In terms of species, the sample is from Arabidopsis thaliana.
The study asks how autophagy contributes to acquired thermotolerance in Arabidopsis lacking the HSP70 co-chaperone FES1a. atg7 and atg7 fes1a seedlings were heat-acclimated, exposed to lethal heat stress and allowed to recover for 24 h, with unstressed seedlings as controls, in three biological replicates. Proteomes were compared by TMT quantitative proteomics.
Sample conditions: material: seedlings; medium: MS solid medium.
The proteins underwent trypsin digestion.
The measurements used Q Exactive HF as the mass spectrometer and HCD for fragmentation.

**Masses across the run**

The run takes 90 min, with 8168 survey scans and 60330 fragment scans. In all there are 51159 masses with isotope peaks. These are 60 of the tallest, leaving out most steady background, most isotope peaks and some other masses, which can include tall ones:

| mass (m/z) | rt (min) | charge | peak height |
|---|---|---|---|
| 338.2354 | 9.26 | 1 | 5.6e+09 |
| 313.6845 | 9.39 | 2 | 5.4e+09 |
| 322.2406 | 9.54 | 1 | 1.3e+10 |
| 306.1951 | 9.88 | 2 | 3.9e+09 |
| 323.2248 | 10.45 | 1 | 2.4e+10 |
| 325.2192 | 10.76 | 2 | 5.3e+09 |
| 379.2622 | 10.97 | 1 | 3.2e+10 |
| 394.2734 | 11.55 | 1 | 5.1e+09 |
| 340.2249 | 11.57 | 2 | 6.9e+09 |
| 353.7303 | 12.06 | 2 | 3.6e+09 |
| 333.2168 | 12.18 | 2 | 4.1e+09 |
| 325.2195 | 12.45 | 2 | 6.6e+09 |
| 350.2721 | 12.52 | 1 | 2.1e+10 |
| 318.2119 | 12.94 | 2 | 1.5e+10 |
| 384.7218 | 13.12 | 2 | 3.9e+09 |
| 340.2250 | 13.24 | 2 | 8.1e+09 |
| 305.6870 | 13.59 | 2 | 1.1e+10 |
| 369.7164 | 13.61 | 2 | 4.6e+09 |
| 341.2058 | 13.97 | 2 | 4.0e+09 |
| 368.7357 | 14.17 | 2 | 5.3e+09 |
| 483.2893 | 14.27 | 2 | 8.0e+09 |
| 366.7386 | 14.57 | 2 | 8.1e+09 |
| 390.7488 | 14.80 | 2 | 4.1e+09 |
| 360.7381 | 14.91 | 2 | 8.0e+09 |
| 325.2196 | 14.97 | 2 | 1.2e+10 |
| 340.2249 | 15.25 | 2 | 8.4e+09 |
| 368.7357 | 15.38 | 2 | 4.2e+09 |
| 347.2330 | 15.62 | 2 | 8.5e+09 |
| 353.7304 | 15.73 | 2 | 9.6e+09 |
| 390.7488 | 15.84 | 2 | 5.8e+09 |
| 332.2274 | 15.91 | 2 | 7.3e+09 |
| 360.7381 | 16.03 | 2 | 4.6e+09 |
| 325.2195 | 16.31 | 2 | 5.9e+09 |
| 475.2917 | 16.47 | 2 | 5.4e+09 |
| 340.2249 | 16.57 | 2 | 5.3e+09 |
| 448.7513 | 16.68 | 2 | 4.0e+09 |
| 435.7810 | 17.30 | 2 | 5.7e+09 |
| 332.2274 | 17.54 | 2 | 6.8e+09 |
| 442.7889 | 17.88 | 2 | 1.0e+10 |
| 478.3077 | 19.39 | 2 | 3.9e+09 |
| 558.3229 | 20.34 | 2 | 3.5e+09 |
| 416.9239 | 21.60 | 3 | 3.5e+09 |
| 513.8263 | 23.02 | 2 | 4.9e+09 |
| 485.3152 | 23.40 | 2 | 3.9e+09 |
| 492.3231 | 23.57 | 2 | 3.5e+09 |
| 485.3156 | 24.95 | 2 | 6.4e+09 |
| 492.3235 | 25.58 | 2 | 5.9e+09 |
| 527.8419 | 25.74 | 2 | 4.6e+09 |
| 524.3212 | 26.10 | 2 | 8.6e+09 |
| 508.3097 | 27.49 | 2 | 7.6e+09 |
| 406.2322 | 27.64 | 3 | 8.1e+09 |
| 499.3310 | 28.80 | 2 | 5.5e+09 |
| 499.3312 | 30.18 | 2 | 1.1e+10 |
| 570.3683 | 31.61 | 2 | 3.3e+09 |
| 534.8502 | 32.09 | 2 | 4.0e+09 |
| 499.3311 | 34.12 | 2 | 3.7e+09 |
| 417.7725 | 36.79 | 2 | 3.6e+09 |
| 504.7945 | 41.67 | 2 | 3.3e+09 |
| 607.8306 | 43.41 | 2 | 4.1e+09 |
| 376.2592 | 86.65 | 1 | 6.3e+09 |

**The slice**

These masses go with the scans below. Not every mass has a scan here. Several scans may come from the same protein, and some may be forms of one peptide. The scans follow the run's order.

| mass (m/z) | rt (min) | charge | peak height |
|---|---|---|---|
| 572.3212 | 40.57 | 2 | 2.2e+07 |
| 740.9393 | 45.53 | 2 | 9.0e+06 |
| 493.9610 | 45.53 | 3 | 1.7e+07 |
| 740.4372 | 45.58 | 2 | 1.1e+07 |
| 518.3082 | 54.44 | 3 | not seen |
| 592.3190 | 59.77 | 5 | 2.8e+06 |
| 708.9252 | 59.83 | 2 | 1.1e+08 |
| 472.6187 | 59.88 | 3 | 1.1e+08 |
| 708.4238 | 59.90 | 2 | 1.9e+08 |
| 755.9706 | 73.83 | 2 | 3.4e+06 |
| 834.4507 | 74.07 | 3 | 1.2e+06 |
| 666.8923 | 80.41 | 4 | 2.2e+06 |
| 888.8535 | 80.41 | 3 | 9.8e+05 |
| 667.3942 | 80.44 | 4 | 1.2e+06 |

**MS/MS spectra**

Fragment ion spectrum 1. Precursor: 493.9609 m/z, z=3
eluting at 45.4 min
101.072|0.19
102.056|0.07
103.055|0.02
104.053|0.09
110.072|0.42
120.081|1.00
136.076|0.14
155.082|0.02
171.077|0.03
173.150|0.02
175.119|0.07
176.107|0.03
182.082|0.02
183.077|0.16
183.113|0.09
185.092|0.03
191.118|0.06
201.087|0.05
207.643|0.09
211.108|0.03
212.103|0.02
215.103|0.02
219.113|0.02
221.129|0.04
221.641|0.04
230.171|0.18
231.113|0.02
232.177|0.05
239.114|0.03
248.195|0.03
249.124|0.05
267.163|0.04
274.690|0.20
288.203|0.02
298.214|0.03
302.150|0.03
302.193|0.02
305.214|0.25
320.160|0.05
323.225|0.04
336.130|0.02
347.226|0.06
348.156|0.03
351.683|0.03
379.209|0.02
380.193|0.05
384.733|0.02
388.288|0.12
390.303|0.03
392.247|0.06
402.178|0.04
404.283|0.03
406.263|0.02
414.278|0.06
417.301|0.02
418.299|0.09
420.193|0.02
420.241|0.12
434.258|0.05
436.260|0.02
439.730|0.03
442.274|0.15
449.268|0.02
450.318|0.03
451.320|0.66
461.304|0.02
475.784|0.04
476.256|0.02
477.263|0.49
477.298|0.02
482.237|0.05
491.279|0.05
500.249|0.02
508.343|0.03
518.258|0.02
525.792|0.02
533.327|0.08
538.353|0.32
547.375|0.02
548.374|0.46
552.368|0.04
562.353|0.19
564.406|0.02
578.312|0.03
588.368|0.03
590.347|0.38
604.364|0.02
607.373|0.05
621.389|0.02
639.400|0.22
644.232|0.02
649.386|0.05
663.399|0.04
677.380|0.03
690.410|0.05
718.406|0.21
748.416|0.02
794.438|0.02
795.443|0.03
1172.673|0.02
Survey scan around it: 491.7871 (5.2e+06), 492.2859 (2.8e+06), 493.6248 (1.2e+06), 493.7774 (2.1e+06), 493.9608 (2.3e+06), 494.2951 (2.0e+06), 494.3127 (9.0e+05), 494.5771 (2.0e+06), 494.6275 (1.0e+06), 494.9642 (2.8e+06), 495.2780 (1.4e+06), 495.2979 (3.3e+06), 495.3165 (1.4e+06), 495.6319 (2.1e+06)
Annotation: {"101.072": "imm. Q", "274.690": "y(2)^2", "305.214": "tag ion", "392.247": "a(1)", "420.241": "b(1)", "449.268": "a(2)", "451.320": "y(1)", "477.263": "b(2)", "548.374": "y(2)", "562.353": "a(3)", "590.347": "b(3)", "663.399": "y(3)", "690.410": "a(4)", "718.406": "b(4)"}
Assignment: (tmtpro)-DGLQVDPK(tmtpro)
Posterior probability: 99%

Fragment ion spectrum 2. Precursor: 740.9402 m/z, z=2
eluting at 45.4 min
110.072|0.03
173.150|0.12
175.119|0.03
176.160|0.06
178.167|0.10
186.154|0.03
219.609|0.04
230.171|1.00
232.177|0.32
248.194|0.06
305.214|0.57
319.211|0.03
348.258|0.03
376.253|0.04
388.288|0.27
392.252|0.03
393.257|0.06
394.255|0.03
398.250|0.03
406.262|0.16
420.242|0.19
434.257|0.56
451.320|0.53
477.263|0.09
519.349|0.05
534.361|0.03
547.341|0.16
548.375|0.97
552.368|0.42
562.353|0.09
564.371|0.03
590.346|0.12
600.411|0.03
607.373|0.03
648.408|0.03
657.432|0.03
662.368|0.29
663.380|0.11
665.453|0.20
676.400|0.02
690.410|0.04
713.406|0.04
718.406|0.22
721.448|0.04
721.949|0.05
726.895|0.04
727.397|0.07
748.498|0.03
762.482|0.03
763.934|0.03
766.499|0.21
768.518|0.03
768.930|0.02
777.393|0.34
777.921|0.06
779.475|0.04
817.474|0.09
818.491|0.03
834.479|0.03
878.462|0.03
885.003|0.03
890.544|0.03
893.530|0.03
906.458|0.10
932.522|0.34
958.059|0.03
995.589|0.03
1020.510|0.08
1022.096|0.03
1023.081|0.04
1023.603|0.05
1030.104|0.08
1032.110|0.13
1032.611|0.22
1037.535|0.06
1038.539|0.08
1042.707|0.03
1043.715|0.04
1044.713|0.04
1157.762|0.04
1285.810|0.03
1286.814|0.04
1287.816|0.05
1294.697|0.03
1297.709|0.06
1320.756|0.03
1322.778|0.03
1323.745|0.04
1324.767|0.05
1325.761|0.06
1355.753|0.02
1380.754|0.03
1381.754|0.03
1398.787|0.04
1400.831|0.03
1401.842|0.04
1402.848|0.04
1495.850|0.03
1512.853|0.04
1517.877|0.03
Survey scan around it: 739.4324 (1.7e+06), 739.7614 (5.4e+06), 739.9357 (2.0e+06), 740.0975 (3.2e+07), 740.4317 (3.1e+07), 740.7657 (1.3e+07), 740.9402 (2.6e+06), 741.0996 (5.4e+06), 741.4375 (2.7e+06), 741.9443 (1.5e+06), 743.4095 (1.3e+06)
Annotation: {"305.214": "tag ion", "420.242": "b(1)", "451.320": "y(1)", "477.263": "b(2)", "548.375": "y(2)", "562.353": "a(3)", "590.346": "b(3)", "690.410": "a(4)", "718.406": "b(4)", "817.474": "b(5)"}
Assignment: (tmtpro)-DGLQVDPK(tmtpro) as its M+1 isotope
Posterior probability: 99%

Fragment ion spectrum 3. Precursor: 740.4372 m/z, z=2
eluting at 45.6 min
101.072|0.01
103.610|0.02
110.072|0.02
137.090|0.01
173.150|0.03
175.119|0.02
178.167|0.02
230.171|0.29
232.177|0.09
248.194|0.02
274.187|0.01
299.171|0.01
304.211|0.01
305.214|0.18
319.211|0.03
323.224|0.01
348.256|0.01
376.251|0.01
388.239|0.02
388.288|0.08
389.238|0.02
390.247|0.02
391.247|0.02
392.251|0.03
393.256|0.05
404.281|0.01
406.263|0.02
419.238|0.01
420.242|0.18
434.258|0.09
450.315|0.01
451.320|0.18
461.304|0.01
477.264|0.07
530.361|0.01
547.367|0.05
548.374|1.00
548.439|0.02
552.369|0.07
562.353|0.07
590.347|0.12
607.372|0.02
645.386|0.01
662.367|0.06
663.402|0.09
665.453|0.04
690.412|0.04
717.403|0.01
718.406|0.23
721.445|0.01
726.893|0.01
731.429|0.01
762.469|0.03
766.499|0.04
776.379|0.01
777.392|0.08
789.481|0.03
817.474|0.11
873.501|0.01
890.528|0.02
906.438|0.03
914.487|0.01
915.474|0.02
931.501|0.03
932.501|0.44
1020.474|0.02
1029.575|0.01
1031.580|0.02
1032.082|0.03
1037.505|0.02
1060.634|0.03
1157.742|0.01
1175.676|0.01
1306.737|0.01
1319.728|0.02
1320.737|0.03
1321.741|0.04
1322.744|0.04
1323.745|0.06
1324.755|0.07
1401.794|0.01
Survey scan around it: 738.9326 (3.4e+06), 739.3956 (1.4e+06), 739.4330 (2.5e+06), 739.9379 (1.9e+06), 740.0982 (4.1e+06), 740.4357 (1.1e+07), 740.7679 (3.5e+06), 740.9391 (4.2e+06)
The same neutral mass as scan 1, in a different charge state and at about the same time. Recurring here: scan 1's b(1), b(2), b(3), b(4), y(1), y(2) and y(3).
Annotation: {"101.072": "imm. Q", "299.171": "int. GLQ", "305.214": "tag ion", "392.251": "a(1)", "420.242": "b(1)", "451.320": "y(1)", "477.264": "b(2)", "530.361": "y(2)-H2O", "548.374": "y(2)", "562.353": "a(3)", "590.347": "b(3)", "645.386": "y(3)-H2O", "663.402": "y(3)", "690.412": "a(4)", "718.406": "b(4)", "731.429": "precursor-H2O^2", "762.469": "y(4)", "789.481": "a(5)", "817.474": "b(5)", "873.501": "y(5)-NH3", "890.528": "y(5)", "914.487": "b(6)-H2O", "915.474": "b(6)-NH3", "932.501": "b(6)", "1060.634": "y(7)"}
Assignment: (tmtpro)-DGLQVDPK(tmtpro)
Posterior probability: 99%
Likely also present: (tmtpro)-EIDDENK(tmtpro)TLTK(tmtpro)/3 at m/z 740.10, with y(2) 552.369, b(3) 662.367, y(3) 665.453, y(4) 766.499, b(4) 777.392, b(5) 906.438

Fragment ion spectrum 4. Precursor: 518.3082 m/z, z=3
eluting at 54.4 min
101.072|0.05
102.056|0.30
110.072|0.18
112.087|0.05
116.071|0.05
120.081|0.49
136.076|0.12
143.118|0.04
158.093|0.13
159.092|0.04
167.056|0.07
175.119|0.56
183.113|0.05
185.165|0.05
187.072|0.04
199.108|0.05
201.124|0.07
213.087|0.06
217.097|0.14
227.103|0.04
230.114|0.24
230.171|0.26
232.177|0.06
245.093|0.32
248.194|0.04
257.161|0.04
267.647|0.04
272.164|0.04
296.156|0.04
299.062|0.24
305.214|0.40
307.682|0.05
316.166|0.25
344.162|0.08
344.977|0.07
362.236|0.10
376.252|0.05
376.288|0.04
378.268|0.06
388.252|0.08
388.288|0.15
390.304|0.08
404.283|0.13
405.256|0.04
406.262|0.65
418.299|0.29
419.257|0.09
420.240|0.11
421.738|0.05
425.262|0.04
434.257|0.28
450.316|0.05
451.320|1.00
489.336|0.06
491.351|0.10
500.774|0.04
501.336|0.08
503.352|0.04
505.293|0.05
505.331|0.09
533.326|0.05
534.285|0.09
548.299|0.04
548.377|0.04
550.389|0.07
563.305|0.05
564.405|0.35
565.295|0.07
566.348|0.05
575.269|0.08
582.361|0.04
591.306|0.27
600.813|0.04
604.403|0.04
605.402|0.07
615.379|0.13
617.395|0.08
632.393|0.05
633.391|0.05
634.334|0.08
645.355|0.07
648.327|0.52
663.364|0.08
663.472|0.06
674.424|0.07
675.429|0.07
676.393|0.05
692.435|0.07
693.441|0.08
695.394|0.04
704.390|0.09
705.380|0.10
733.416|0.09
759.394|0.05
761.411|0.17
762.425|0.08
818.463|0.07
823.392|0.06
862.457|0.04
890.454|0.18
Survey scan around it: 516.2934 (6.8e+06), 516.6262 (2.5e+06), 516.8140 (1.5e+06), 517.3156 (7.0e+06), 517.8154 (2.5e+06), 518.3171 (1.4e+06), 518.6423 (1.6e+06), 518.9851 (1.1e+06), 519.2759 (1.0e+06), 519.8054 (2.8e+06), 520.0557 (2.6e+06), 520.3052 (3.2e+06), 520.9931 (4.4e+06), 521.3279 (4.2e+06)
Annotation: {"102.056": "imm. E", "305.214": "tag ion", "388.252": "y(4)-NH3^2", "419.257": "b(1)", "451.320": "y(1)", "534.285": "b(2)", "564.405": "y(2)", "591.306": "b(3)", "648.327": "b(4)", "663.472": "y(3)", "733.416": "a(5)", "761.411": "b(5)", "862.457": "a(6)", "890.454": "b(6)"}
Assignment: (tmtpro)-NDGGLEVIK(tmtpro)
Posterior probability: 90%

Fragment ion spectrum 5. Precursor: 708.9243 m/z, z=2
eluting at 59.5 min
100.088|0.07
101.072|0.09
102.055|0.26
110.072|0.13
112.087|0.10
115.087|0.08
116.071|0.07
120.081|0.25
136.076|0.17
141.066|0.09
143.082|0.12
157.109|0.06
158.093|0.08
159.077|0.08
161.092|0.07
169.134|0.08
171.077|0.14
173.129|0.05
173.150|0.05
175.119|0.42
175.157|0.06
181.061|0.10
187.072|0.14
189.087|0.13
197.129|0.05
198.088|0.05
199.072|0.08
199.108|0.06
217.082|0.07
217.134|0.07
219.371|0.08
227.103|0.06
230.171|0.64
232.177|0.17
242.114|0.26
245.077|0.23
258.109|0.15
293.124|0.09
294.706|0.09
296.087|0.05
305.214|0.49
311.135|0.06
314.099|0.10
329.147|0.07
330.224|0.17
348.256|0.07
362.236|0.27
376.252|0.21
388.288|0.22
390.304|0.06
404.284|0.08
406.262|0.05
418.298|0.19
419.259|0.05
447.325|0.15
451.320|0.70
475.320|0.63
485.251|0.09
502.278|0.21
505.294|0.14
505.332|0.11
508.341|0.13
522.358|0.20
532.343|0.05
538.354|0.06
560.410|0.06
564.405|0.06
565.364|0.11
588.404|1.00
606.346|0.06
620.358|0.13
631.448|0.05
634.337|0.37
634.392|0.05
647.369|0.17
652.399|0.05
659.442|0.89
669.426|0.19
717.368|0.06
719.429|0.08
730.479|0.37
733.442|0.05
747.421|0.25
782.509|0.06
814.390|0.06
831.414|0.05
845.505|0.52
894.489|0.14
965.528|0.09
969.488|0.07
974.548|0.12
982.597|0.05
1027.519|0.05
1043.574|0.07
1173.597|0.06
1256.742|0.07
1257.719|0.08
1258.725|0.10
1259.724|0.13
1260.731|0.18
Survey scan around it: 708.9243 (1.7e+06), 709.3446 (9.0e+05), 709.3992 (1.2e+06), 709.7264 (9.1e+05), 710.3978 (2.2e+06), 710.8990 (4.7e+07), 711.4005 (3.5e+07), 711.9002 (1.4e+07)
Annotation: {"102.055": "imm. E", "120.081": "imm. F", "305.214": "tag ion", "348.256": "a(1)", "376.252": "b(1)", "451.320": "y(1)", "505.294": "b(2)", "505.332": "y(2)-NH3", "522.358": "y(2)", "606.346": "a(3)", "634.337": "b(3)", "652.399": "y(3)-NH3", "669.426": "y(3)", "719.429": "a(4)", "747.421": "b(4)", "782.509": "y(4)", "894.489": "b(5)", "965.528": "b(6)"}
Assignment: (tmtpro)-AEEIFAK(tmtpro) as its M+1 isotope
Posterior probability: 99%

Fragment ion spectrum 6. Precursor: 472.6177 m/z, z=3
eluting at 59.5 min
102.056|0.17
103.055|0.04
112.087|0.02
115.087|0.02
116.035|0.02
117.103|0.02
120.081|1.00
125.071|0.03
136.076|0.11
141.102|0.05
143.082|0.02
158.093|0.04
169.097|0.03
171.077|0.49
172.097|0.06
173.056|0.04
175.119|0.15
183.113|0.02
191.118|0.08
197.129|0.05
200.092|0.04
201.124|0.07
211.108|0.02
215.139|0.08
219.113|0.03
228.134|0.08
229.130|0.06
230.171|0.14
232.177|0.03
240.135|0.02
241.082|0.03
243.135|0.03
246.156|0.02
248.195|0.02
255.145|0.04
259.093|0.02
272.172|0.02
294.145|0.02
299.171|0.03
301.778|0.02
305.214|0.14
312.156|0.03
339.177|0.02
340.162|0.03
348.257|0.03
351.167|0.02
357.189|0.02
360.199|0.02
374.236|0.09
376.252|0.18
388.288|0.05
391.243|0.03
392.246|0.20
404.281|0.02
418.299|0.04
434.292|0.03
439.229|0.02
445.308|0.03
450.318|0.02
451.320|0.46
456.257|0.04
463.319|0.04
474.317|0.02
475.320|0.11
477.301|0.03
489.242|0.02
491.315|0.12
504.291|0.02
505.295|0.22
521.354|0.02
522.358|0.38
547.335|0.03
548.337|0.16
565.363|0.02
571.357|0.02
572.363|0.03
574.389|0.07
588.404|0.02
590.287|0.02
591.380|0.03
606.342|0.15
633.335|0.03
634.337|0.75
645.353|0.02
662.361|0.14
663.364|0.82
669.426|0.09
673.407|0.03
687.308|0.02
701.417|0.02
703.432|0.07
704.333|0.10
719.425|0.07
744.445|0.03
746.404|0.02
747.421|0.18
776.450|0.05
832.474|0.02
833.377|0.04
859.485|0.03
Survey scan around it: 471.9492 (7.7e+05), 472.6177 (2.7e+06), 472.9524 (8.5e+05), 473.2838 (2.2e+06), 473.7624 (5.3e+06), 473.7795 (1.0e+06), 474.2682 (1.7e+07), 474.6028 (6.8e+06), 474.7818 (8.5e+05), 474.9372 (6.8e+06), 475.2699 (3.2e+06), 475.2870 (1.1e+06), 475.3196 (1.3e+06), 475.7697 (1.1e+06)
Annotation: {"102.056": "imm. E", "120.081": "imm. F", "305.214": "tag ion", "348.257": "a(1)", "376.252": "b(1)", "434.292": "y(1)-NH3", "451.320": "y(1)", "477.301": "a(2)", "505.295": "b(2)", "522.358": "y(2)", "606.342": "a(3)", "634.337": "b(3)", "669.426": "y(3)", "719.425": "a(4)", "747.421": "b(4)"}
Assignment: (tmtpro)-AEEIFAK(tmtpro)
Posterior probability: 98%

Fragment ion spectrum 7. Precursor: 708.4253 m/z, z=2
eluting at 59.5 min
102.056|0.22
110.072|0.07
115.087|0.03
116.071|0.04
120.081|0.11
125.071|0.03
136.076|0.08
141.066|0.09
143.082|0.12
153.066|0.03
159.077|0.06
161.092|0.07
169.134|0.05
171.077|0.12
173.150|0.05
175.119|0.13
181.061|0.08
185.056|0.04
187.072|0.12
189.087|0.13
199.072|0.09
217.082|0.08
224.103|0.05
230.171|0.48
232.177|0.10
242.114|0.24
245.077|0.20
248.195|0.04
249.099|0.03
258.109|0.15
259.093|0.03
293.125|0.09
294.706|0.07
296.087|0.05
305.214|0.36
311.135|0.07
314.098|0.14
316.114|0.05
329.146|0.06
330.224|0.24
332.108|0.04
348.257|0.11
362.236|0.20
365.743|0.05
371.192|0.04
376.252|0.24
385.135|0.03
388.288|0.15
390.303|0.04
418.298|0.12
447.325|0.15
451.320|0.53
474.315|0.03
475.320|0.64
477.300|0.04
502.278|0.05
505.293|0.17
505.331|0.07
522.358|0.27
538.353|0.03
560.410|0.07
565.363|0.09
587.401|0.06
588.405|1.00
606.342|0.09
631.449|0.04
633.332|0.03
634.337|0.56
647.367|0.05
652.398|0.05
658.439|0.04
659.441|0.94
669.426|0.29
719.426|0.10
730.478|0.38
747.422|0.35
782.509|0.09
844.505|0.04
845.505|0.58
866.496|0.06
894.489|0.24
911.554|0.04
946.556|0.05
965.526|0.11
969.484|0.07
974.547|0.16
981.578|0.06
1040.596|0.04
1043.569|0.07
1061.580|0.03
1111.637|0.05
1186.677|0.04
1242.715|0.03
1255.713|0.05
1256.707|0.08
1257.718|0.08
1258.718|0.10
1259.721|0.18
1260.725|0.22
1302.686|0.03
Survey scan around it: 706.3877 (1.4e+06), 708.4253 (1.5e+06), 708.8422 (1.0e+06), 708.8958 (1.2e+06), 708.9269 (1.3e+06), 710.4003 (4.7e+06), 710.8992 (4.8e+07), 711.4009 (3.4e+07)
The same neutral mass as scan 6, in a different charge state and at about the same time. Shared peaks include that scan's b(1), b(2), b(3), b(4), y(1), y(2) and y(3).
Annotation: {"102.056": "imm. E", "120.081": "imm. F", "305.214": "tag ion", "348.257": "a(1)", "376.252": "b(1)", "451.320": "y(1)", "477.300": "a(2)", "505.293": "b(2)", "505.331": "y(2)-NH3", "522.358": "y(2)", "606.342": "a(3)", "634.337": "b(3)", "652.398": "y(3)-NH3", "669.426": "y(3)", "719.426": "a(4)", "747.422": "b(4)", "782.509": "y(4)", "866.496": "a(5)", "894.489": "b(5)", "911.554": "y(5)", "965.526": "b(6)", "1040.596": "y(6)"}
Assignment: (tmtpro)-AEEIFAK(tmtpro)
Posterior probability: 99%

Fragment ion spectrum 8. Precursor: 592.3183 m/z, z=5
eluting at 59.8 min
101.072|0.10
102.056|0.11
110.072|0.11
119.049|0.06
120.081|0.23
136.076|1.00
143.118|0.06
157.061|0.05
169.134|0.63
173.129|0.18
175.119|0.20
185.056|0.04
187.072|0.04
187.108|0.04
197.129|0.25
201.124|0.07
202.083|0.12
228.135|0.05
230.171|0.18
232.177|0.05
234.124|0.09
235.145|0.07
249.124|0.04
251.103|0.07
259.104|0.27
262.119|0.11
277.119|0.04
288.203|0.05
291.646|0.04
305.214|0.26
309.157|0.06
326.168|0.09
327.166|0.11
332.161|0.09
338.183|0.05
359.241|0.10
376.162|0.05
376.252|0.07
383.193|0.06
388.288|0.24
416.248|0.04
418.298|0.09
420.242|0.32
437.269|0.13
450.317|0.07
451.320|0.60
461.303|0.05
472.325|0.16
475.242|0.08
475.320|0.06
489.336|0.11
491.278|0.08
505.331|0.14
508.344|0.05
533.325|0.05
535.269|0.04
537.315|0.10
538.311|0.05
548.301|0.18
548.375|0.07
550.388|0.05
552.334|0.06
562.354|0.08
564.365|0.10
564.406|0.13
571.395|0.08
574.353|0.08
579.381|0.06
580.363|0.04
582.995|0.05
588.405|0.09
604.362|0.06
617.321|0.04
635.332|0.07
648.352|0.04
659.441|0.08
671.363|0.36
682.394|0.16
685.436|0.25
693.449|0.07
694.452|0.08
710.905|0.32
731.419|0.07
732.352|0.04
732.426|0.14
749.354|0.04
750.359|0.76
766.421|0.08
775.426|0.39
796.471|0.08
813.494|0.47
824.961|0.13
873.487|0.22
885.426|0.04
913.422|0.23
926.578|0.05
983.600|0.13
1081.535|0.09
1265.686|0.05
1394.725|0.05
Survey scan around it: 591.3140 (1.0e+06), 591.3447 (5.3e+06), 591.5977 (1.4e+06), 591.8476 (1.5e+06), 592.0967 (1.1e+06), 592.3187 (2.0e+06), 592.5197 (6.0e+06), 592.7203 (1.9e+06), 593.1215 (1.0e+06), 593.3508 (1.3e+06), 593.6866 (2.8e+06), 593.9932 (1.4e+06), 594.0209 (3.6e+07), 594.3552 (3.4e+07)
Annotation: {"101.072": "imm. Q", "102.056": "imm. E", "110.072": "imm. H", "136.076": "imm. Y", "175.119": "y(1)", "305.214": "tag ion", "338.183": "y(2)", "383.193": "int. PVEG", "420.242": "b(1)", "475.242": "y(3)", "548.301": "b(2)", "552.334": "y(6)^2", "617.321": "b(3)-H2O", "635.332": "b(3)", "671.363": "y(5)", "682.394": "y(8)^2", "710.905": "y(9)^2", "732.352": "b(4)-H2O", "750.359": "b(4)", "766.421": "y(10)-H2O^2", "775.426": "y(10)^2", "824.961": "y(11)^2", "873.487": "y(12)^2", "885.426": "a(5)", "913.422": "b(5)"}
Assignment: (tmtpro)-DQSDYVSIPVEGPYK(tmtpro)PVHYR
Posterior probability: 99%

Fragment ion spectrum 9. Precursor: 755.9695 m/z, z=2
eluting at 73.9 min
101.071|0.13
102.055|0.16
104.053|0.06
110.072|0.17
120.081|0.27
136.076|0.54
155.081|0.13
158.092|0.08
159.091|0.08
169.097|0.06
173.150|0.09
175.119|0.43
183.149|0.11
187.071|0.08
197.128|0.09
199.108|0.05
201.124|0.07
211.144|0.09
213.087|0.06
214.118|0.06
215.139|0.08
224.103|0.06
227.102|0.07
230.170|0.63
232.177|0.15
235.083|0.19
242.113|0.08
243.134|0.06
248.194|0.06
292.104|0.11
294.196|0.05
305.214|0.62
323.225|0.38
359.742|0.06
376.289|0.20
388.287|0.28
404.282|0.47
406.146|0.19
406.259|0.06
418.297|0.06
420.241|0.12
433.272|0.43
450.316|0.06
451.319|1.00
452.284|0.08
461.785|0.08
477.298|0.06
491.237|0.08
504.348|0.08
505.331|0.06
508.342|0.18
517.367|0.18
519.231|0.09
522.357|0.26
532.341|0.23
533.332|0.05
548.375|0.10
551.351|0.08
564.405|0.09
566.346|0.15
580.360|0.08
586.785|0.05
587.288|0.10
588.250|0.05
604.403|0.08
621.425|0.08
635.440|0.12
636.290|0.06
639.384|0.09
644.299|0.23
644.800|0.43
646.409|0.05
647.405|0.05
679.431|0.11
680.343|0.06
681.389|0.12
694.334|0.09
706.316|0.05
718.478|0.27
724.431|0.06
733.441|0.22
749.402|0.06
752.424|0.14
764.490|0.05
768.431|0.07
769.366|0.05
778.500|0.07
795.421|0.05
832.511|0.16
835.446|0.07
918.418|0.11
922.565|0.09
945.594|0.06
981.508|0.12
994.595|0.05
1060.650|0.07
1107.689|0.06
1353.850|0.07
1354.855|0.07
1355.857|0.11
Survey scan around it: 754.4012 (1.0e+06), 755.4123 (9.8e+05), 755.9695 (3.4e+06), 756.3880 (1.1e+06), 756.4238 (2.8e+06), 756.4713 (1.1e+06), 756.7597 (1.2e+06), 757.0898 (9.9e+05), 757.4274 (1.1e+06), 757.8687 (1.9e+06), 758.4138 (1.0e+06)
Annotation: {"102.055": "imm. E", "305.214": "tag ion", "376.289": "a(1)", "404.282": "b(1)", "451.319": "y(1)", "517.367": "b(2)", "566.346": "y(2)", "604.403": "b(3)", "679.431": "y(3)", "733.441": "b(4)", "778.500": "y(4)", "832.511": "b(5)", "945.594": "b(6)"}
Assignment: (tmtpro)-VLSEVIDK(tmtpro)
Posterior probability: 99%

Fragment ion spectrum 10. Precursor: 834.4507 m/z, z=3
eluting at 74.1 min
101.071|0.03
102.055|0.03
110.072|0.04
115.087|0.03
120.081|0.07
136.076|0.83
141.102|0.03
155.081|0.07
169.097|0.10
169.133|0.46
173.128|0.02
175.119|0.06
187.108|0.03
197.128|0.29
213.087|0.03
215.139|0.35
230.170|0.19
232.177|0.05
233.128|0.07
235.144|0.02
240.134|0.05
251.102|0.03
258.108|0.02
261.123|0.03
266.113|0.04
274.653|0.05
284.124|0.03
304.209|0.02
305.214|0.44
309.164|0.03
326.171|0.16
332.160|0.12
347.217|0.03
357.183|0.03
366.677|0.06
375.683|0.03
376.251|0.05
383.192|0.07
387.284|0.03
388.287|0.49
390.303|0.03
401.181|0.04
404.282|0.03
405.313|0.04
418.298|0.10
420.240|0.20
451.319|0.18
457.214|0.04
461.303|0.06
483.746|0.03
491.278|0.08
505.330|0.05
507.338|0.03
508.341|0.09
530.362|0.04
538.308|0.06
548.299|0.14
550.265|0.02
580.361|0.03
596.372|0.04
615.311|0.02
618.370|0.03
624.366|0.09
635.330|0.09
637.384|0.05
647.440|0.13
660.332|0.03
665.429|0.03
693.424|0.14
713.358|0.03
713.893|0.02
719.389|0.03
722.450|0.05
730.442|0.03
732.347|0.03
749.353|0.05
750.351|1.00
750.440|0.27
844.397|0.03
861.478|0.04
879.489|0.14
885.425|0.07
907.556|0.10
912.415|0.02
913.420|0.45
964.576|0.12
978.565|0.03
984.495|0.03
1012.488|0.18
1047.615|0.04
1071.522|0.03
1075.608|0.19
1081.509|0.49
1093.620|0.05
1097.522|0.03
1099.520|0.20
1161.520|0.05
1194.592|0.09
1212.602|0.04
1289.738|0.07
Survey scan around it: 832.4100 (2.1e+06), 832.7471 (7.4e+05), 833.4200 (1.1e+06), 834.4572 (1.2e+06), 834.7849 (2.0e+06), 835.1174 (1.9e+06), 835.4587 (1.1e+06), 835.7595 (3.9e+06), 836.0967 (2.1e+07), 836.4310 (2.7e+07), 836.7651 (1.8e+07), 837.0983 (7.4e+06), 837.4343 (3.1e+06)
Compared with scan 8, this peptide measures about 456.22 Da lighter. Shared peaks include that scan's b(1), b(2), b(3), b(4) and b(5). Moved by the same mass: scan 8's y(5) to 215.139 (y(2) here).
Annotation: {"101.071": "imm. Q", "102.055": "imm. E", "136.076": "imm. Y", "155.081": "int. GP", "169.097": "int. VS-H2O", "187.108": "int. VS", "197.128": "y(2)-H2O", "215.139": "y(2)", "233.128": "int. PY-CO", "261.123": "int. PY", "266.113": "int. EGP-H2O", "284.124": "int. EGP", "305.214": "tag ion", "326.171": "int. PVE", "383.192": "int. PVEG", "420.240": "b(1)", "530.362": "int. K(tmtpro)P", "538.308": "y(7)-H2O^2", "548.299": "b(2)", "596.372": "int. YK(tmtpro)", "635.330": "b(3)", "647.440": "y(3)", "693.424": "int. PYK(tmtpro)", "732.347": "b(4)-H2O", "750.351": "b(4)", "885.425": "a(5)", "907.556": "y(5)", "913.420": "b(5)", "964.576": "y(6)", "984.495": "a(6)", "1012.488": "b(6)", "1071.522": "a(7)", "1075.608": "y(7)-H2O", "1081.509": "b(7)-H2O", "1093.620": "y(7)", "1099.520": "b(7)", "1194.592": "b(8)-H2O", "1212.602": "b(8)", "1289.738": "y(9)"}
Assignment: (tmtpro)-DQSDYVSIPVEGPYK(tmtpro)PV
Posterior probability: 99%

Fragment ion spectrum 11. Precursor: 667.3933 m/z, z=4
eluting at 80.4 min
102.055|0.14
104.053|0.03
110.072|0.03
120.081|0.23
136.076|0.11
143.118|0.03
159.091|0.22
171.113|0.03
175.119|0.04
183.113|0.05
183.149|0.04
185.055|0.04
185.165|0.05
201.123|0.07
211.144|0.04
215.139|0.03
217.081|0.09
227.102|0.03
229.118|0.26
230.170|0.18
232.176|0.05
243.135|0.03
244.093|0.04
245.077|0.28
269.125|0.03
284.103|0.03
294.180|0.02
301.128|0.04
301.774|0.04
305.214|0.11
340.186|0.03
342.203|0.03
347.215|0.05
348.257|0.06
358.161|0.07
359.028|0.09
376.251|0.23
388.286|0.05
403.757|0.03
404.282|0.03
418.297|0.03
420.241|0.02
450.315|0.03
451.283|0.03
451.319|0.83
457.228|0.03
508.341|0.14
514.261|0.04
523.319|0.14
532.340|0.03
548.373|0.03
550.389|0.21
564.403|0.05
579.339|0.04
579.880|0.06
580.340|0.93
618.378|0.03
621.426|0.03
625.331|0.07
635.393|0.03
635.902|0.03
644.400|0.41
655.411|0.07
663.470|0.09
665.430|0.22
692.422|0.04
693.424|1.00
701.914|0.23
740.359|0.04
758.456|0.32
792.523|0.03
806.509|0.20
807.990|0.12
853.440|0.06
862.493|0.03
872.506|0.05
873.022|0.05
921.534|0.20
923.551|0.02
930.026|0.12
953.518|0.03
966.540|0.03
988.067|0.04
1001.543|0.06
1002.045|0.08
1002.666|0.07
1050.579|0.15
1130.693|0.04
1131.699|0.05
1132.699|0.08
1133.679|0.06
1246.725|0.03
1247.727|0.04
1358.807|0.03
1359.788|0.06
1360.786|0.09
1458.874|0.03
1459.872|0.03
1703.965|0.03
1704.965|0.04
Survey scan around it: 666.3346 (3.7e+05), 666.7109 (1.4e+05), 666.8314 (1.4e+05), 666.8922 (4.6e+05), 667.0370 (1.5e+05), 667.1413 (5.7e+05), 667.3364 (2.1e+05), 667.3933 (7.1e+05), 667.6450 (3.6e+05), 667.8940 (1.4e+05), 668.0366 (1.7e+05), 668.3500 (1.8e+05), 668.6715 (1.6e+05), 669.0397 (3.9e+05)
Annotation: {"102.055": "imm. E", "120.081": "imm. F", "143.118": "int. GI-CO", "171.113": "int. GI", "183.149": "int. PL-CO", "201.123": "int. ID-CO", "211.144": "int. PL", "215.139": "int. LE-CO", "217.081": "int. DE-CO", "229.118": "int. ID", "243.135": "int. LE", "245.077": "int. DE", "305.214": "tag ion", "340.186": "int. PLE", "342.203": "int. IID", "348.257": "a(1)", "358.161": "int. IDE", "376.251": "b(1)", "451.319": "y(1)", "457.228": "int. IDEV", "514.261": "int. IDER", "523.319": "b(2)", "550.389": "y(2)", "579.880": "y(7)^2", "580.340": "b(3)", "635.393": "y(8)-H2O^2", "644.400": "y(8)^2", "663.470": "y(3)", "665.430": "a(4)", "693.424": "b(4)", "701.914": "y(9)^2", "758.456": "y(10)^2", "806.509": "b(5)", "807.990": "y(11)^2", "872.506": "y(12)^2", "921.534": "b(6)", "930.026": "y(13)^2", "1001.543": "b(15)^2", "1002.045": "b(15)^2 isotope", "1050.579": "b(7)"}
Assignment: (tmtpro)-AFGIIDEVIDERPLELVK(tmtpro) as its M+2 isotope
Posterior probability: 99%

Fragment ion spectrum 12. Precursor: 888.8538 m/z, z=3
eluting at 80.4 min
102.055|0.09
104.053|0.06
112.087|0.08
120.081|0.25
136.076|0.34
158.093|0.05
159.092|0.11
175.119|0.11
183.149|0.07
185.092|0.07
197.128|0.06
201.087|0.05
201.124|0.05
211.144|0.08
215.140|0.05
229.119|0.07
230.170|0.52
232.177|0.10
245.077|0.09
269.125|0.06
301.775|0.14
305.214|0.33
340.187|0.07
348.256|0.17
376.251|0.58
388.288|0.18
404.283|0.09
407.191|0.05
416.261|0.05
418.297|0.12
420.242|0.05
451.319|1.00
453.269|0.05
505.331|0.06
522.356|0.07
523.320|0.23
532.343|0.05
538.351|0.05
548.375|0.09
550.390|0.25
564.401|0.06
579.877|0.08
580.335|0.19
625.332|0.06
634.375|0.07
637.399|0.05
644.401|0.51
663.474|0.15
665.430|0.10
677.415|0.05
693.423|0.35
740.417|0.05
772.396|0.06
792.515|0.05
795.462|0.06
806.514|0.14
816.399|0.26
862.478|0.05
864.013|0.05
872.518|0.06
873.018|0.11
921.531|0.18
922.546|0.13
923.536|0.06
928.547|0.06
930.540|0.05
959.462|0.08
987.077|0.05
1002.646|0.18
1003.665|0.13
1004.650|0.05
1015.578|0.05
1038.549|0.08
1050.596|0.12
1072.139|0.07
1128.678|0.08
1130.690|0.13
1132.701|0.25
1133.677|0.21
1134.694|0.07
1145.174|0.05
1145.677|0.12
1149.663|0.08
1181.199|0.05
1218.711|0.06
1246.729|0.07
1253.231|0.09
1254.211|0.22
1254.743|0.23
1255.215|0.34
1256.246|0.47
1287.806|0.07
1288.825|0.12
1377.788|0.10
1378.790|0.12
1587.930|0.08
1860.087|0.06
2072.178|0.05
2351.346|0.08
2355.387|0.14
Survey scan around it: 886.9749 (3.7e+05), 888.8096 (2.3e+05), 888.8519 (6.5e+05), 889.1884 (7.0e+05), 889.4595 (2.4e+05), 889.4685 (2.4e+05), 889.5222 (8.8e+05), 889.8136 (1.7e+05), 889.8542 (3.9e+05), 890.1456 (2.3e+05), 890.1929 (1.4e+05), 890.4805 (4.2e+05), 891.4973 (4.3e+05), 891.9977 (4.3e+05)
Annotation: {"102.055": "imm. E", "112.087": "imm. R-NH3", "120.081": "imm. F", "305.214": "tag ion", "340.187": "int. PLE", "348.256": "a(1)", "376.251": "b(1)", "451.319": "y(1)", "453.269": "int. PLEL", "523.320": "b(2)", "550.390": "y(2)", "579.877": "y(7)^2", "580.335": "b(3)", "644.401": "y(8)^2", "663.474": "y(3)", "665.430": "a(4)", "693.423": "b(4)", "792.515": "y(4)", "806.514": "b(5)", "864.013": "y(12)-NH3^2", "872.518": "y(12)^2", "873.018": "y(12)^2 isotope", "921.531": "b(6)", "1002.646": "y(6)", "1050.596": "b(7)", "1145.174": "y(17)^2", "1145.677": "y(17)^2 isotope", "1149.663": "b(8)", "1287.806": "y(8)"}
Assignment: (tmtpro)-AFGIIDEVIDERPLELVK(tmtpro)
Posterior probability: 99%

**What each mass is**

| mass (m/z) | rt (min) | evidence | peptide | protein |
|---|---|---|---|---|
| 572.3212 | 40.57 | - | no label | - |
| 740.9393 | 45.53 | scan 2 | (tmtpro)-DGLQVDPK(tmtpro) as its M+1 isotope | SAHH2 |
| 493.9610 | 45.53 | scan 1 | (tmtpro)-DGLQVDPK(tmtpro) | SAHH2 |
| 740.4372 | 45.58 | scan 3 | (tmtpro)-DGLQVDPK(tmtpro) | SAHH2 |
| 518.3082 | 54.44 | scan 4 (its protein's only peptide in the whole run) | (tmtpro)-NDGGLEVIK(tmtpro) | GLN1-3 (rests on one peptide) |
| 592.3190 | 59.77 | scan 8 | (tmtpro)-DQSDYVSIPVEGPYK(tmtpro)PVHYR | SAHH2 |
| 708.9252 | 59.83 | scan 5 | (tmtpro)-AEEIFAK(tmtpro) as its M+1 isotope | SAHH2 |
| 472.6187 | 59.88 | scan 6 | (tmtpro)-AEEIFAK(tmtpro) | SAHH2 |
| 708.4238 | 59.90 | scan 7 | (tmtpro)-AEEIFAK(tmtpro) | SAHH2 |
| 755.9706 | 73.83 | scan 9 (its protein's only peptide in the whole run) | (tmtpro)-VLSEVIDK(tmtpro) | hypothetical protein (A0A7G2F6F4) (rests on one peptide) |
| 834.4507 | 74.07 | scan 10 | (tmtpro)-DQSDYVSIPVEGPYK(tmtpro)PV | SAHH2 |
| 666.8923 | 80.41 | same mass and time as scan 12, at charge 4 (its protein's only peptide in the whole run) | (tmtpro)-AFGIIDEVIDERPLELVK(tmtpro) | CLPP2 (rests on one peptide) |
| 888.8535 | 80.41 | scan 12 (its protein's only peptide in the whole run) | (tmtpro)-AFGIIDEVIDERPLELVK(tmtpro) | CLPP2 (rests on one peptide) |
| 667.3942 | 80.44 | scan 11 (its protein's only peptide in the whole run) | (tmtpro)-AFGIIDEVIDERPLELVK(tmtpro) as its M+2 isotope | CLPP2 (rests on one peptide) |

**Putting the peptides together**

- Scans 1, 2, 3, 5, 6, 7, 8 and 10: 4 peptides of Adenosylhomocysteinase 2 (SAHH2, Q9LK36). These scans cover residues 153-159, 183-190 and 465-484 of its 485 residues.